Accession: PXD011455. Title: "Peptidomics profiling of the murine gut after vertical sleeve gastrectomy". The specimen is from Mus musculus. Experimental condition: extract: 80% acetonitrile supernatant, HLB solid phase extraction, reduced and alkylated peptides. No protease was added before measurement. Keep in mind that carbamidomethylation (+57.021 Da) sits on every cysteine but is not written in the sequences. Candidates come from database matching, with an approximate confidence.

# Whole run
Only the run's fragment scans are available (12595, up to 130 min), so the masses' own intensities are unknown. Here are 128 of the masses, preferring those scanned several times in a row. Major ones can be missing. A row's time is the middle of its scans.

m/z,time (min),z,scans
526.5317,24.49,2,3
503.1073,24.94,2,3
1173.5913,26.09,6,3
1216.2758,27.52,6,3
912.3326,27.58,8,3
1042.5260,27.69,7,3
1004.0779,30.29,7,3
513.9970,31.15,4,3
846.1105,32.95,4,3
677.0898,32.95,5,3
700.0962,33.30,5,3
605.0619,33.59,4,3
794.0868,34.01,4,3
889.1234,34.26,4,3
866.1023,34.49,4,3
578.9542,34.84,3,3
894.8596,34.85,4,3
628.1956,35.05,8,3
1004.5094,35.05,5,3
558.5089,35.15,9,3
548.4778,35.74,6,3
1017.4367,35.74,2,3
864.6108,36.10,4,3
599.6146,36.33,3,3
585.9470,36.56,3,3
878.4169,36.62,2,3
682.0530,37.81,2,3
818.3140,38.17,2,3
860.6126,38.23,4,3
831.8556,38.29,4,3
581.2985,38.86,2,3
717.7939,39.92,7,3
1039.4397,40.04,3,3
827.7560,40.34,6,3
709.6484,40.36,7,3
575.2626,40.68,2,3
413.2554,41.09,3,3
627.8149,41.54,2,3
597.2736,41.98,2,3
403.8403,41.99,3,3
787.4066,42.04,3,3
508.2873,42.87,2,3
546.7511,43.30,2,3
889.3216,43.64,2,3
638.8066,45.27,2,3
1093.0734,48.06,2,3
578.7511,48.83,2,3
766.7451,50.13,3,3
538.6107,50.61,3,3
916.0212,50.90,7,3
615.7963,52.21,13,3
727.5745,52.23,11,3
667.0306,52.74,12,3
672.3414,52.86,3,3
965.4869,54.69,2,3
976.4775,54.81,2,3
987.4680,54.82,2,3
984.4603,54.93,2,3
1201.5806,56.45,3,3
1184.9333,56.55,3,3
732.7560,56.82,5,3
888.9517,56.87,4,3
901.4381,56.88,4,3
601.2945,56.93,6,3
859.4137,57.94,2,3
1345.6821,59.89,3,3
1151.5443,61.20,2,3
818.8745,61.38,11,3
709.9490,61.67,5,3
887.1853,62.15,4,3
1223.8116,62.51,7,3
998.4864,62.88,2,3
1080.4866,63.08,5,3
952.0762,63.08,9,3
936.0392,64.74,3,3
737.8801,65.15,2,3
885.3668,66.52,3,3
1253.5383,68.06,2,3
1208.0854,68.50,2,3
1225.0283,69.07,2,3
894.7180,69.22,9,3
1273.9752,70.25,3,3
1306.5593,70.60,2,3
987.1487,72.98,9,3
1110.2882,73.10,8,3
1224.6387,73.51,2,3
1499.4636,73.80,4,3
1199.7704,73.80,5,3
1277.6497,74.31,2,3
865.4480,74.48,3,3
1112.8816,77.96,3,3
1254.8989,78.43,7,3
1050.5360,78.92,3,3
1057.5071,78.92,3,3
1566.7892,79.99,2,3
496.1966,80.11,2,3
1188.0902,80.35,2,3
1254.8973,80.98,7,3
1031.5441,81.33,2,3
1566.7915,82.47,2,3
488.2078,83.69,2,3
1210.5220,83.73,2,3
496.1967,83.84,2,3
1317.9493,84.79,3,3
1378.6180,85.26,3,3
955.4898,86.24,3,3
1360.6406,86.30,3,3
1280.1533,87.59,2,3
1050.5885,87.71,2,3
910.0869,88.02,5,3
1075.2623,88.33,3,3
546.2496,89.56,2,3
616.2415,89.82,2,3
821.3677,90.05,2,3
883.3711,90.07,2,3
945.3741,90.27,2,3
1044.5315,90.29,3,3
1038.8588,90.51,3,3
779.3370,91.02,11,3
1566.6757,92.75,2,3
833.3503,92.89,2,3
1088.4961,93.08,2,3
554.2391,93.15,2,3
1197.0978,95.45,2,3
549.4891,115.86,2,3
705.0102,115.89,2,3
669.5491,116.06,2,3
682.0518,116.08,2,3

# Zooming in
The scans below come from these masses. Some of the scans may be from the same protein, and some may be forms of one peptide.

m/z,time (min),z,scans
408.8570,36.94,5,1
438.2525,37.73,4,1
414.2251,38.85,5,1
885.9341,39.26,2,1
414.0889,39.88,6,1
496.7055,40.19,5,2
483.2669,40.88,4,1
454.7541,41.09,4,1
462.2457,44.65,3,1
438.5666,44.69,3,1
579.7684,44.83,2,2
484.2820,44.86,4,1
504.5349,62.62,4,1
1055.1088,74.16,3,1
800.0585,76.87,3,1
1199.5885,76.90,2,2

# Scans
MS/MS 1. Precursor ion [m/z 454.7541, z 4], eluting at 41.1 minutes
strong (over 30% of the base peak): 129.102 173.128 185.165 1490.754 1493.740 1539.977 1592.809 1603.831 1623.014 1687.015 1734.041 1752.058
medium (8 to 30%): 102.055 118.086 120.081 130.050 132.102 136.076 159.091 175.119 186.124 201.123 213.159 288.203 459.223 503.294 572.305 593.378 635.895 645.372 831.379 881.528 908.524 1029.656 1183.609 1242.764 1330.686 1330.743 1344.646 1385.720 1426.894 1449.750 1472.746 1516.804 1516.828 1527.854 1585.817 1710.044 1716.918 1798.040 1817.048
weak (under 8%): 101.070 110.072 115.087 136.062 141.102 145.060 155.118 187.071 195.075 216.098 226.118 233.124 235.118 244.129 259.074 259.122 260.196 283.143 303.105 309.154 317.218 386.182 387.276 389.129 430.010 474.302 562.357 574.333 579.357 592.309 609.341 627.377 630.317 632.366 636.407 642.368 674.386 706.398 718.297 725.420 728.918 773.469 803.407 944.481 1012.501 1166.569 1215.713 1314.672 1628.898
What each peak is:
102.055 → imm E
132.102 → y1
159.091 → imm W
185.165 → a2
213.159 → b2
260.196 → y2
317.218 → y3
503.294 → y4
574.333 → y5
645.372 → y6
773.469 → y7
1215.713 → y11
1330.743 → y12
1516.804 → y14
1585.817 → y15-18
1603.831 → y15
1716.918 → y16
Putative IDs:
  VLSGEDKSNIKAAWGKI (firm, 99%)

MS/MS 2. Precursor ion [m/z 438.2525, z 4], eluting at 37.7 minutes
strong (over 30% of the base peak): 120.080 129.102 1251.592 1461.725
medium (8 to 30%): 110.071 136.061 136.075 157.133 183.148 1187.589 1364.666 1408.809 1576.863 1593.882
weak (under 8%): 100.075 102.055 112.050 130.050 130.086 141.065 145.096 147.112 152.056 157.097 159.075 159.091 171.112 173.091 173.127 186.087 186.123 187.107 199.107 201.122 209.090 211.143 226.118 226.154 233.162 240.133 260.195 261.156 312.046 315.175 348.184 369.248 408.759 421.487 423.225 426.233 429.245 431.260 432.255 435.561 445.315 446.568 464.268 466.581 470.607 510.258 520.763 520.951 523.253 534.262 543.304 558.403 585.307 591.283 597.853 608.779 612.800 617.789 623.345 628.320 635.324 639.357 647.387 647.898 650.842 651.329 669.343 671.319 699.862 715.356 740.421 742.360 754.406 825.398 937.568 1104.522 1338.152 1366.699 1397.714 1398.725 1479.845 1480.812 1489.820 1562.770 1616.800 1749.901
What each peak is:
102.055 → imm E
110.071 → imm H
129.102 → a2
157.097 → b2
260.195 → y2
445.315 → y4
558.403 → y5
597.853 → y10^2
647.387 → y11^2
740.421 → y13^2
937.568 → y8
1408.809 → y12
1479.845 → y13
1576.863 → y14-17
1593.882 → y14
Putative IDs:
  GVNADVEKHLELGKKL (firm, 99%)

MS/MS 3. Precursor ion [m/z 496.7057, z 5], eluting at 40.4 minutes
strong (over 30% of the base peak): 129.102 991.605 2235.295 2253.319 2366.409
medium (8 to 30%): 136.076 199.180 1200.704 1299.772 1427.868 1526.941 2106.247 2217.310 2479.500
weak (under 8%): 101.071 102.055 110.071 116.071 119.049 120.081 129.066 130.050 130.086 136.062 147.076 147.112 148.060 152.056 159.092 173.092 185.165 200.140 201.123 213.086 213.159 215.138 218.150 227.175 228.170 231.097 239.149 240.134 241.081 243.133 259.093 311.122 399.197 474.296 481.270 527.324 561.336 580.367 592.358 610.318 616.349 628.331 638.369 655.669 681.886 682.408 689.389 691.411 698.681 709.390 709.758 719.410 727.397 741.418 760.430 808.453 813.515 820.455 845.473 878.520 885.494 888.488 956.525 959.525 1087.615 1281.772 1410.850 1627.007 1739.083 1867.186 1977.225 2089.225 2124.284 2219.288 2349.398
What each peak is:
101.071 → imm Q
102.055 → imm E
129.102 → y1-18
130.086 → y1-17
147.112 → y1
185.165 → int(IV-28)
199.180 → a2
200.140 → y2-18
201.123 → y2-17
213.159 → int(IV)
215.138 → int(IE-28)
218.150 → y2
227.175 → b2
228.170 → int(VK)
231.097 → int(EE-28)
241.081 → int(EE-18)
243.133 → int(IE)
259.093 → int(EE)
399.197 → int(AQAQ)
561.336 → y5
580.367 → y16^3
689.389 → y6
741.418 → b6
760.430 → y7
888.488 → y8
959.525 → y9
1087.615 → y10
1200.704 → y11
1281.772 → y12-18
1299.772 → y12
1410.850 → y13-17
1427.868 → y13
1526.941 → y14
1739.083 → y16
1867.186 → y17
1977.225 → y18-18
2124.284 → y19
2235.295 → y20-18
2253.319 → y20
2349.398 → y21-17
2366.409 → y21
2479.500 → prec
Putative IDs:
  LIEEQKIVVKVLKAQAQSQKAK (firm, 99%)

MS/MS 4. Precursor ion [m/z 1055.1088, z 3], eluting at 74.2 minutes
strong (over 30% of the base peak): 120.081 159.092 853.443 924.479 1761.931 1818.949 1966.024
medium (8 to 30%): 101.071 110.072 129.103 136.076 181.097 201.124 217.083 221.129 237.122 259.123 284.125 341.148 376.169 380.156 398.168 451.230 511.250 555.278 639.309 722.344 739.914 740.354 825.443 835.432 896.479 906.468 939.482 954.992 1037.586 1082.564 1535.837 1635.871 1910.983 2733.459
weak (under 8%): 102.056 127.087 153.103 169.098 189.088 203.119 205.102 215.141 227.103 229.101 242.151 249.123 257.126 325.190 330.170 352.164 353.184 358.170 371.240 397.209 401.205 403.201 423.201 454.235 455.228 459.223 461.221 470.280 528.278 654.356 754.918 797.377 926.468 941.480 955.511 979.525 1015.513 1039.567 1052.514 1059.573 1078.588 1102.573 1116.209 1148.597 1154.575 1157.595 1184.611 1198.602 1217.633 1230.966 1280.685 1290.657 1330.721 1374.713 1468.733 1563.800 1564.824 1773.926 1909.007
What each peak is: no assignments
Putative IDs: unknown

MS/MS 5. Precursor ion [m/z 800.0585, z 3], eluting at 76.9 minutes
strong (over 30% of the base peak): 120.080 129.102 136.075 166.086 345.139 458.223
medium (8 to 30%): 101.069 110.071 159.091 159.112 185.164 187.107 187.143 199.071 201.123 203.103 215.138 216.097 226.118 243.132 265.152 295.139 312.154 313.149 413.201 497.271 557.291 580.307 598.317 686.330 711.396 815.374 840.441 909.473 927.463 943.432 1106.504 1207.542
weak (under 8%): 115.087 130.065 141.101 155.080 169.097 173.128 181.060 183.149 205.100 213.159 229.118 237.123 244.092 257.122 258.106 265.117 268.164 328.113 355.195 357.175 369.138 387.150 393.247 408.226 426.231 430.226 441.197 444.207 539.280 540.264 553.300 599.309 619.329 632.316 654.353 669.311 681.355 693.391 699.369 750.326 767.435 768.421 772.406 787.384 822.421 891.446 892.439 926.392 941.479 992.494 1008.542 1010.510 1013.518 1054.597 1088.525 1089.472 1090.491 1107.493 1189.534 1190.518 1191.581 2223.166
What each peak is:
101.069 → imm Q
120.080 → imm F
136.075 → imm Y
159.112 → int(SV-28)
166.086 → y1
169.097 → int(SV-18)
173.128 → int(SL-28)
185.164 → int(IV-28)
187.107 → int(SV)
187.143 → int(TL-28)
199.071 → b2-17
201.123 → int(SL)
213.159 → int(IV)
215.138 → int(TL)
216.097 → b2
226.118 → int(PQ)
229.118 → int(VE)
237.123 → int(YT-28)
243.132 → int(EI)
244.092 → int(NE)
258.106 → int(EQ)
265.117 → int(YT)
265.152 → y2
295.139 → int(PQS-18)
313.149 → int(PQS)
328.113 → b3-17
345.139 → b3
357.175 → int(NEI)
369.138 → int(EEQ-18)
387.150 → int(EEQ)
426.231 → int(PQSL)
430.226 → a4
441.197 → b4-17
458.223 → b4
497.271 → int(PQSLA)
539.280 → b5-18
540.264 → b5-17
557.291 → b5
598.317 → int(PQSLAT)
669.311 → b6-17
686.330 → b6
787.384 → a7
815.374 → b7
943.432 → b8
1089.472 → b9-17
1106.504 → b9
1189.534 → b10-18
1190.518 → b10-17
1207.542 → b10
Putative IDs:
  TNEIVEEQYTPQSLATLESVF (firm, 98%)

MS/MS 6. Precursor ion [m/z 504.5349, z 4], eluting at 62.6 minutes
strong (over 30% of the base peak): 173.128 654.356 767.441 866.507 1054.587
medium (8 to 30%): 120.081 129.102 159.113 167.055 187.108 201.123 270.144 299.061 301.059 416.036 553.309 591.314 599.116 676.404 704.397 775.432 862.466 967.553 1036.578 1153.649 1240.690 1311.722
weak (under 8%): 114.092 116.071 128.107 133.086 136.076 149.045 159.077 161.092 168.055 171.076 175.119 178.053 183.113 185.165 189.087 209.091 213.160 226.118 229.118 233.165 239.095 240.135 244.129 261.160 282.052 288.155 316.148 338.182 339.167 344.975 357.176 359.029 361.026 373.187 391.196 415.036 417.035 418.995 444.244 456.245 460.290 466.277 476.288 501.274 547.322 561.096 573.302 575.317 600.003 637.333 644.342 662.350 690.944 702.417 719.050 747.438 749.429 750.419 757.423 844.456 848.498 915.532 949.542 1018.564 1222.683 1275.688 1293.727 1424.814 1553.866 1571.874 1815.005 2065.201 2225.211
What each peak is:
120.081 → imm F
136.076 → imm Y
159.077 → int(AS)
159.113 → int(SV-28)
161.092 → int(ST-28)
171.076 → int(ST-18)
173.128 → a2
175.119 → y1
183.113 → b2-18
185.165 → int(VL-28)
187.108 → int(SV)
189.087 → int(ST)
201.123 → b2
213.160 → int(VL)
229.118 → int(LD)
233.165 → int(FL-28)
244.129 → int(DK)
261.160 → int(FL)
288.155 → a3
316.148 → b3
338.182 → y2
391.196 → int(DKF)
444.244 → b4
460.290 → int(KFLA)
466.277 → y3
553.309 → y4
573.302 → b5-18
575.317 → b11^2
591.314 → b5
637.333 → y5-17
654.356 → y5
676.404 → a6
704.397 → b6
747.438 → a7
749.429 → y6-18
750.419 → y6-17
757.423 → b7-18
767.441 → y6
775.432 → b7
844.456 → b8-18
848.498 → y7-18
862.466 → b8
866.507 → y7
949.542 → y8-18
967.553 → y8
1036.578 → y9-18
1054.587 → y9
1153.649 → y10
1222.683 → y11-18
1240.690 → y11
1293.727 → y12-18
1311.722 → y12
1424.814 → y13
1553.866 → y14-18
1571.874 → y14
1815.005 → y16
Putative IDs:
  SLDKFLASVSTVLTSKYR (tentative, 50%)
  SLDKFIASVSTVLTSKYR (tentative, 50%)
The sequence fits with Ile and with Leu.

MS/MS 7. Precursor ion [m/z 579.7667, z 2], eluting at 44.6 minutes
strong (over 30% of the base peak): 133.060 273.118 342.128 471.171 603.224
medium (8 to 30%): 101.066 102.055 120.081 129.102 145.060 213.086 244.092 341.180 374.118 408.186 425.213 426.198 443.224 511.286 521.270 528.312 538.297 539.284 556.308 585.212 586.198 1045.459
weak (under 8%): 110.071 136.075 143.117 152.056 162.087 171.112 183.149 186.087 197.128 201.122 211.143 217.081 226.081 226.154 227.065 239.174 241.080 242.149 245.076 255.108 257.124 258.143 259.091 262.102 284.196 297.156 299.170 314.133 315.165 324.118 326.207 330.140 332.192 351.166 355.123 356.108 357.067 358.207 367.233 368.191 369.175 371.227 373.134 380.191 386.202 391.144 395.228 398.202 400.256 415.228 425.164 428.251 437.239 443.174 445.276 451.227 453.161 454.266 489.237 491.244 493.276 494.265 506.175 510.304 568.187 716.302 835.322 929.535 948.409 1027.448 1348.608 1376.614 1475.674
What each peak is:
102.055 → imm E
133.060 → y1
143.117 → int(LG-28)
145.060 → b2
171.112 → int(LG)
183.149 → int(LP-28)
186.087 → int(GQ)
211.143 → int(LP)
213.086 → int(PD)
241.080 → int(EE-18)
242.149 → int(QL)
244.092 → y2-18
245.076 → y2-17
255.108 → b3-18
259.091 → int(EE)
262.102 → y2
273.118 → b3
284.196 → int(LGL)
299.170 → int(GQL)
324.118 → int(PDE-18)
342.128 → int(PDE)
358.207 → a4
368.191 → b4-18
369.175 → b4-17
373.134 → y3-18
374.118 → y3-17
386.202 → b4
391.144 → y3
415.228 → a5
425.213 → b5-18
426.198 → b5-17
443.224 → b5
471.171 → int(PDEE)
506.175 → y4
528.312 → a6
538.297 → b6-18
539.284 → b6-17
556.308 → b6
585.212 → y5-18
586.198 → y5-17
603.224 → y5
716.302 → y6
Putative IDs:
  SGQLGLPDEEN (firm, 99%)

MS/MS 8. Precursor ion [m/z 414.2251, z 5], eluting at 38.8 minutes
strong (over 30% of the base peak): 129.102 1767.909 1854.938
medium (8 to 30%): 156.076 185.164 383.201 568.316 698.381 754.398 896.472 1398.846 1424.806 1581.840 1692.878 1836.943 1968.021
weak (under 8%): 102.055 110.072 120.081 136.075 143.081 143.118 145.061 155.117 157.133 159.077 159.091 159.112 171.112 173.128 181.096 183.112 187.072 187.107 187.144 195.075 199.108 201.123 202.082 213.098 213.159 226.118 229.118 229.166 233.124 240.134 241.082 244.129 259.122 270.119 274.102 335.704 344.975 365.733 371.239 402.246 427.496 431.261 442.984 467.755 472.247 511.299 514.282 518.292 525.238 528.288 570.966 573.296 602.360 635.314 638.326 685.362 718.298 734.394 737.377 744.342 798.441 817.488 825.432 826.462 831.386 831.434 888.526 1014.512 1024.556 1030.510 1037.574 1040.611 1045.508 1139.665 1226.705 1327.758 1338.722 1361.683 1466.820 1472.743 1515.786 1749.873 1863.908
Relative to scan 1, the neutral mass is about 251.10 Da heavier. Shared peaks include scan 1's b2. Shifted by that mass: scan 1's y1 to 383.201 (y4 here), y2 to 511.299 (y5 here), y3 to 568.316 (y6 here), y4 to 754.398 (y7 here), y5 to 825.432 (y8 here).
What each peak is:
102.055 → imm E
110.072 → imm H
143.081 → int(AA)
143.118 → int(IG-28)
145.061 → int(SG)
156.076 → y1
159.077 → int(GE-28)
159.091 → imm W
171.112 → int(IG)
173.128 → int(LS-28)
183.112 → int(LS-18)
185.164 → a2
187.072 → int(GE)
201.123 → int(LS)
202.082 → int(SN)
213.098 → y2
213.159 → b2
244.129 → int(DK)
270.119 → y3
274.102 → int(SGE)
383.201 → y4
511.299 → y5
568.316 → y6
570.966 → y16^3
737.377 → y7-17
754.398 → y7
825.432 → y8
896.472 → y9
1024.556 → y10
1338.722 → y13
1466.820 → y14
1581.840 → y15
1692.878 → y16-18
1767.909 → y17
1836.943 → y18-18
1854.938 → y18
1968.021 → y19
Putative IDs:
  VLSGEDKSNIKAAWGKIGGH (firm, 99%)

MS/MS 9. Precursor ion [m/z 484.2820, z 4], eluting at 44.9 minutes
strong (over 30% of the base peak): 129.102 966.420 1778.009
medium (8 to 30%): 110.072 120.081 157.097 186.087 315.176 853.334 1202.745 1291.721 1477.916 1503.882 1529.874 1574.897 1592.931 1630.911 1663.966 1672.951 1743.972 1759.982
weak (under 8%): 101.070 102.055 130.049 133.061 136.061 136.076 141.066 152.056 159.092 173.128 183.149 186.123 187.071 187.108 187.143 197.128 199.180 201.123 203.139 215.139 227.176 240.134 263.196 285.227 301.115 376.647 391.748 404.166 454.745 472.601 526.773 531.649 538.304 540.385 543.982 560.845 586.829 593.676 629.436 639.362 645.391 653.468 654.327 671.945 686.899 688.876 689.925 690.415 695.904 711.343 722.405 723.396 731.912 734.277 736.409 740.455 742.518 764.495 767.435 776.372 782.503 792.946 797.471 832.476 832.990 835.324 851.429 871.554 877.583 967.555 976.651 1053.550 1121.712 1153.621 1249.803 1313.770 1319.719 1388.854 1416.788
Compared with scan 2, this peptide measures about 184.12 Da heavier. Recurring here: scan 2's b2. Shifted by that mass, divided by the ion's charge: scan 2's y4 to 629.436 (y6 here), y5 to 742.518 (y7 here), y10^2 to 689.925 (y12^2 here), y12 to 1592.931 (y14 here), y13 to 1663.966 (y15 here).
What each peak is:
102.055 → imm E
110.072 → imm H
129.102 → a2
157.097 → b2
186.087 → int(NA)
186.123 → int(GK)
187.071 → int(AD)
199.180 → int(LL-28)
203.139 → y2
227.176 → int(LL)
301.115 → int(NAD)
531.649 → y14^3
629.436 → y6
689.925 → y12^2
742.518 → y7
832.476 → y15^2
871.554 → y8
967.555 → prec^2
1121.712 → y10
1249.803 → y11
1477.916 → y13
1592.931 → y14
1663.966 → y15
1759.982 → y16-18
1778.009 → y16
Putative IDs:
  GVNADVEKHLELGKKLLA (firm, 99%)

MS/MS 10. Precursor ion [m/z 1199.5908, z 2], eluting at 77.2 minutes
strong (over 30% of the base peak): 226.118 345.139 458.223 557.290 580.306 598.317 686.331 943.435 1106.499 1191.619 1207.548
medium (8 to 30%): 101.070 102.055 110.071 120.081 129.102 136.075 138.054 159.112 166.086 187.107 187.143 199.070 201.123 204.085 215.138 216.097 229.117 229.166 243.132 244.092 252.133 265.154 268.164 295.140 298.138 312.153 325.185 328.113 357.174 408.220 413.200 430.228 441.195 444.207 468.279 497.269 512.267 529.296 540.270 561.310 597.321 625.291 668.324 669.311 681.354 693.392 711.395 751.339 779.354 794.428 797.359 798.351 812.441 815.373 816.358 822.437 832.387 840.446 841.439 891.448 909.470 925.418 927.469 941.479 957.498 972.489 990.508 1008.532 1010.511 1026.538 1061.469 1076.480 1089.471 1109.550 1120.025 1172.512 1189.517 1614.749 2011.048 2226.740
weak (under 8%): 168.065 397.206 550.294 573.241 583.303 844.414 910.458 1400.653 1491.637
The same neutral mass as scan 5, at another charge and at about the same time. Recurring here: that scan's b5, b6, b7, b8, b9, b10, y1 and y2.
What each peak is:
101.070 → imm Q
102.055 → imm E
120.081 → imm F
136.075 → imm Y
159.112 → int(SV-28)
166.086 → y1
187.107 → int(SV)
187.143 → int(TL-28)
199.070 → b2-17
201.123 → int(SL)
215.138 → int(TL)
216.097 → b2
226.118 → int(PQ)
229.117 → int(VE)
243.132 → int(EI)
244.092 → int(NE)
265.154 → y2
328.113 → b3-17
345.139 → b3
357.174 → int(NEI)
430.228 → a4
441.195 → b4-17
458.223 → b4
497.269 → int(PQSLA)
529.296 → a5
540.270 → b5-17
557.290 → b5
598.317 → int(PQSLAT)
668.324 → b6-18
669.311 → b6-17
686.331 → b6
797.359 → b7-18
798.351 → b7-17
815.373 → b7
925.418 → b8-18
943.435 → b8
1089.471 → b9-17
1106.499 → b9
1189.517 → b10-18
1191.619 → y11
1207.548 → b10
1614.749 → b14-18
Putative IDs:
  TNEIVEEQYTPQSLATLESVF (firm, 99%)

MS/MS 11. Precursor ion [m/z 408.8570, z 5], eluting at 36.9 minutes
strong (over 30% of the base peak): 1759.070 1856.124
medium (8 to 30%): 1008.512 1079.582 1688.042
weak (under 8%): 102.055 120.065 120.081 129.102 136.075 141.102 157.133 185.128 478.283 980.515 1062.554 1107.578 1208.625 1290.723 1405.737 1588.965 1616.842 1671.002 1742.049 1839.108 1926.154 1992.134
What each peak is:
136.075 → imm Y
157.133 → a2
185.128 → b2
1588.965 → y13
1671.002 → y14-17
1688.042 → y14
1742.049 → y15-17
1759.070 → y15
1839.108 → y16-17
1856.124 → y16
Putative IDs:
  IAPAVLRALRKNKTLRYG (tentative, 60%)

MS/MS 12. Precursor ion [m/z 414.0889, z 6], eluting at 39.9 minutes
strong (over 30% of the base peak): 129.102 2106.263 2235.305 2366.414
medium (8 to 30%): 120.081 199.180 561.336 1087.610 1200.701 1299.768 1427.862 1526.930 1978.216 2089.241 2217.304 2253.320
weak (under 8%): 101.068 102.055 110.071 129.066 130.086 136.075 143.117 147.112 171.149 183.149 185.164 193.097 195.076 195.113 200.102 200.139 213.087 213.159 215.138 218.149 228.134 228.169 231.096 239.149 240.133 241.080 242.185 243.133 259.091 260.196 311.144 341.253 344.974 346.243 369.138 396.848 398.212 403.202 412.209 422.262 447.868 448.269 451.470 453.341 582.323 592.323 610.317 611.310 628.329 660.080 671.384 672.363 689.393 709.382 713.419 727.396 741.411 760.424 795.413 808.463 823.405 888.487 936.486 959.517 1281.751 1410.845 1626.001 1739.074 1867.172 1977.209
The same neutral mass as scan 3, at another charge. Shared peaks include that scan's y11, y12, y13, y14, y16, y17, y20 and y21.
What each peak is:
102.055 → imm E
129.102 → y1-18
130.086 → y1-17
147.112 → y1
185.164 → int(IV-28)
199.180 → a2
200.102 → int(AQ)
200.139 → y2-18
213.159 → int(IV)
215.138 → int(IE-28)
218.149 → y2
228.169 → int(VK)
231.096 → int(EE-28)
241.080 → int(EE-18)
242.185 → int(KI)
243.133 → int(IE)
259.091 → int(EE)
341.253 → int(KIV)
346.243 → y3
561.336 → y5
671.384 → y6-18
672.363 → y6-17
689.393 → y6
713.419 → a6
741.411 → b6
760.424 → y7
888.487 → y8
959.517 → y9
1087.610 → y10
1200.701 → y11
1281.751 → y12-18
1299.768 → y12
1410.845 → y13-17
1427.862 → y13
1526.930 → y14
1626.001 → y15
1739.074 → y16
1867.172 → y17
1977.209 → y18-18
1978.216 → y18-17
2106.263 → y19-18
2235.305 → y20-18
2253.320 → y20
2366.414 → y21
Putative IDs:
  LIEEQKIVVKVLKAQAQSQKAK (firm, 99%)

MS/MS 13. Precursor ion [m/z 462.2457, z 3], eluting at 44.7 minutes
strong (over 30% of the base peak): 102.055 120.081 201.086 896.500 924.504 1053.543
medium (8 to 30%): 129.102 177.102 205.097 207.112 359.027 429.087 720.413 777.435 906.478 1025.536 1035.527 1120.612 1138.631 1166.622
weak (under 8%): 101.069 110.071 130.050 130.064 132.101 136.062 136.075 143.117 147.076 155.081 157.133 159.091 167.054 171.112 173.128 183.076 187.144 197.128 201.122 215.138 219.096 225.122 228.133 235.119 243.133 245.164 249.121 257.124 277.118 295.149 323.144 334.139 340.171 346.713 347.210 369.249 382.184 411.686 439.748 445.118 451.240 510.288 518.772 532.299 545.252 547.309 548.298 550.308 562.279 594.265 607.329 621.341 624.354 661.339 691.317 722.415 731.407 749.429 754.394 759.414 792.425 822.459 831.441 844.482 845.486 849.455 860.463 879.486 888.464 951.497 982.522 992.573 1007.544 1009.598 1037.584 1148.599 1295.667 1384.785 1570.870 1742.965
What each peak is:
102.055 → imm E
110.071 → imm H
120.081 → imm F
143.117 → int(GL-28)
171.112 → int(GL)
177.102 → int(GF-28)
201.086 → y2-18
205.097 → int(GF)
215.138 → int(EL-28)
219.096 → y2
225.122 → int(EL-18)
228.133 → int(GLG)
243.133 → int(EL)
249.121 → int(FE-28)
277.118 → int(FE)
295.149 → a4
323.144 → b4
334.139 → int(GFE)
451.240 → b5
532.299 → b6-18
550.308 → b6
607.329 → b7
720.413 → b8
777.435 → b9
924.504 → b10
1035.527 → b11-18
1053.543 → b11
1138.631 → a12
1166.622 → b12
1295.667 → b13
Putative IDs:
  AGGHKVGLGFELEA (firm, 99%)

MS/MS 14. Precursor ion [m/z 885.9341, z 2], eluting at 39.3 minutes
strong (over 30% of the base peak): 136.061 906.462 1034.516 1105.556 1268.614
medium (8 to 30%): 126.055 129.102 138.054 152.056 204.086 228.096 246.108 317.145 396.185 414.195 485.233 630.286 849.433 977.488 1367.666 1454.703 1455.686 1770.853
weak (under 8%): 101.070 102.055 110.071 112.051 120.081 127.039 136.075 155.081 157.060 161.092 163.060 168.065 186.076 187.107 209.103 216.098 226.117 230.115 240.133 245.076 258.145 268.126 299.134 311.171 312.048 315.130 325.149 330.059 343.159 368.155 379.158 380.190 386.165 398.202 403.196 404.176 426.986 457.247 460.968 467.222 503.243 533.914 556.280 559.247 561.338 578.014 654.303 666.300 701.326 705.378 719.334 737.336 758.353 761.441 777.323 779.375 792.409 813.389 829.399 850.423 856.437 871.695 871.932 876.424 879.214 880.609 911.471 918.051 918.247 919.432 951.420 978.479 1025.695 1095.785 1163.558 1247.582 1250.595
What each peak is:
136.075 → imm Y
157.060 → b2-18
187.107 → y2-18
228.096 → b3-18
240.133 → int(ASV-18)
246.108 → b3
258.145 → int(ASV)
299.134 → b4-18
317.145 → b4
386.165 → b5-18
404.176 → b5
485.233 → b6-18
503.243 → b6
561.338 → y5
666.300 → b7
705.378 → y7
719.334 → b8-18
737.336 → b8
792.409 → y8
849.433 → y9
906.462 → y10
977.488 → y11
1034.516 → y12
1105.556 → y13
1250.595 → y14-18
1268.614 → y14
1367.666 → y15
1454.703 → y16
1770.853 → prec
Putative IDs:
  SSAASVYAGAGGSGSRISVS (firm, 99%)

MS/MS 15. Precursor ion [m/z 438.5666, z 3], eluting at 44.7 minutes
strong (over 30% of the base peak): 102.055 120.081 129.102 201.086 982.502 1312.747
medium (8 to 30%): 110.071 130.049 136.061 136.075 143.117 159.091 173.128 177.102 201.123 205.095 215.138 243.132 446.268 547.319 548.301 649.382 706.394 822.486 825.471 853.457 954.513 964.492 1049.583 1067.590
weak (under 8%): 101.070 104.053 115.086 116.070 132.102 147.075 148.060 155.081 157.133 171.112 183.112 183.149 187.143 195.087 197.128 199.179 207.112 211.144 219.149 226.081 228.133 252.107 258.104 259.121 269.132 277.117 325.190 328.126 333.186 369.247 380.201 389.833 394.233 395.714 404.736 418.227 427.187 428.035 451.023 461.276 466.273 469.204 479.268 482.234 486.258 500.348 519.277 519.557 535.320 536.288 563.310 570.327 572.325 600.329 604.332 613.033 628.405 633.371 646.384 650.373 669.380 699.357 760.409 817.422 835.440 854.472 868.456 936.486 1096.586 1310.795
Relative to scan 13, the neutral mass is about 71.04 Da lighter. Shifted by that mass: scan 13's b4 to 252.107 (b3 here), b5 to 380.201 (b4 here), b6 to 479.268 (b5 here), b7 to 536.288 (b6 here), b9 to 706.394 (b8 here).
What each peak is:
102.055 → imm E
110.071 → imm H
120.081 → imm F
201.086 → y2-18
228.133 → int(GLG)
252.107 → b3
325.190 → b7^2
380.201 → b4
418.227 → b9-18^2
479.268 → b5
536.288 → b6
548.301 → b11^2
706.394 → b8
825.471 → a9
853.457 → b9
954.513 → a10
964.492 → b10-18
982.502 → b10
Putative IDs:
  GGHKVGLGFELEA (firm, 99%)

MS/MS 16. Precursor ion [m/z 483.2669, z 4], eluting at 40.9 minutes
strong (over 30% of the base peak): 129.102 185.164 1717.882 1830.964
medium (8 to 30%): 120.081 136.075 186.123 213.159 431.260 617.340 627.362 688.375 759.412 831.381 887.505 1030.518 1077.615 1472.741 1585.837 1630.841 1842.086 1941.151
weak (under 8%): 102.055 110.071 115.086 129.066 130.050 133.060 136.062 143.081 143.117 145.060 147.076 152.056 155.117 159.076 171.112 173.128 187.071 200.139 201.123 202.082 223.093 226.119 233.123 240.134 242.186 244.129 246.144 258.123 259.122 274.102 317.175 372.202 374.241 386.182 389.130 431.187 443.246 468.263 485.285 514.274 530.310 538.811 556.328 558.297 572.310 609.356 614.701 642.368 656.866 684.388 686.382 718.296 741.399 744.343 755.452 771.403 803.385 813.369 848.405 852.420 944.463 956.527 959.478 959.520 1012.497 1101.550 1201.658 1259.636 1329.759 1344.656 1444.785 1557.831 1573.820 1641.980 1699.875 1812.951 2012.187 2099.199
Compared with scan 1, this peptide measures about 114.05 Da heavier. Shared peaks include that scan's b2. Shifted by that mass: that scan's y2 to 374.241 (y4 here), y3 to 431.260 (y5 here), y4 to 617.340 (y6 here), y5 to 688.375 (y7 here), y6 to 759.412 (y8 here).
What each peak is:
102.055 → imm E
115.086 → int(AA-28)
133.060 → y2
143.081 → int(AA)
143.117 → int(IG-28)
145.060 → int(SG)
159.076 → int(GE-28)
171.112 → int(IG)
173.128 → int(LS-28)
185.164 → a2
186.123 → int(GK)
187.071 → int(GE)
200.139 → int(KA)
201.123 → int(LS)
202.082 → int(SN)
213.159 → b2
242.186 → int(IK)
244.129 → int(DK)
246.144 → y3
258.123 → int(AW)
274.102 → int(SGE)
372.202 → int(WGK)
374.241 → y4
386.182 → int(AAWG)
389.130 → int(SGED)
431.260 → y5
485.285 → int(WGKI)
617.340 → y6
656.866 → y13-17^2
688.375 → y7
759.412 → y8
887.505 → y9
1201.658 → y12
1329.759 → y13
1444.785 → y14
1573.820 → y15
1630.841 → y16
1699.875 → y17-18
1717.882 → y17
1812.951 → y18-18
1830.964 → y18
Putative IDs:
  VLSGEDKSNIKAAWGKIGG (firm, 99%)

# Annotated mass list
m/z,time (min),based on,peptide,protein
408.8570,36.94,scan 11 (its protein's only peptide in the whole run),IAPAVLRALRKNKTLRYG (uncertain),"Cox16, if the peptide is right (rests on one peptide)"
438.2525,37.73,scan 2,GVNADVEKHLELGKKL,Dnajc3
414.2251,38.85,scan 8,VLSGEDKSNIKAAWGKIGGH,Hba (or a close relative)
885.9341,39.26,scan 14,SSAASVYAGAGGSGSRISVS,Krt18 (or a close relative)
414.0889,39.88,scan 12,LIEEQKIVVKVLKAQAQSQKAK,Rpl34
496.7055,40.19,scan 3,LIEEQKIVVKVLKAQAQSQKAK,Rpl34
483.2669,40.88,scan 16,VLSGEDKSNIKAAWGKIGG,Hba (or a close relative)
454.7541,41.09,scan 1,VLSGEDKSNIKAAWGKI,Hba (or a close relative)
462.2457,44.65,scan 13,AGGHKVGLGFELEA,Vdac3
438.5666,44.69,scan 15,GGHKVGLGFELEA,Vdac3
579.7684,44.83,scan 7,SGQLGLPDEEN,Scg2
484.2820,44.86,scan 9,GVNADVEKHLELGKKLLA,Dnajc3
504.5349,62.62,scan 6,SLDKFLASVSTVLTSKYR (I or L uncertain),Hba (or a close relative)
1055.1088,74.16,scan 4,unassigned,-
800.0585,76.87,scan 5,TNEIVEEQYTPQSLATLESVF,Scg2
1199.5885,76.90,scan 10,TNEIVEEQYTPQSLATLESVF,Scg2

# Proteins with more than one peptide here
- Scans 1, 6, 8 and 16: 4 peptides of Hemoglobin subunit alpha (Hba, P01942). These scans cover residues 2-21 and 125-142 of its 142 residues.
- Scans 2 and 9: 2 peptides of DnaJ homolog subfamily C member 3 (Dnajc3, Q91YW3). These scans cover residues 32-49 of its 504 residues.
- Scans 5, 7 and 10: 2 peptides of Secretogranin-2 (Scg2, Q03517). These scans cover residues 184-204 and 287-297 of its 617 residues.
- Scans 13 and 15: 2 peptides of Non-selective voltage-gated ion channel VDAC3 (Vdac3, Q60931). These scans cover residues 270-283 of its 283 residues.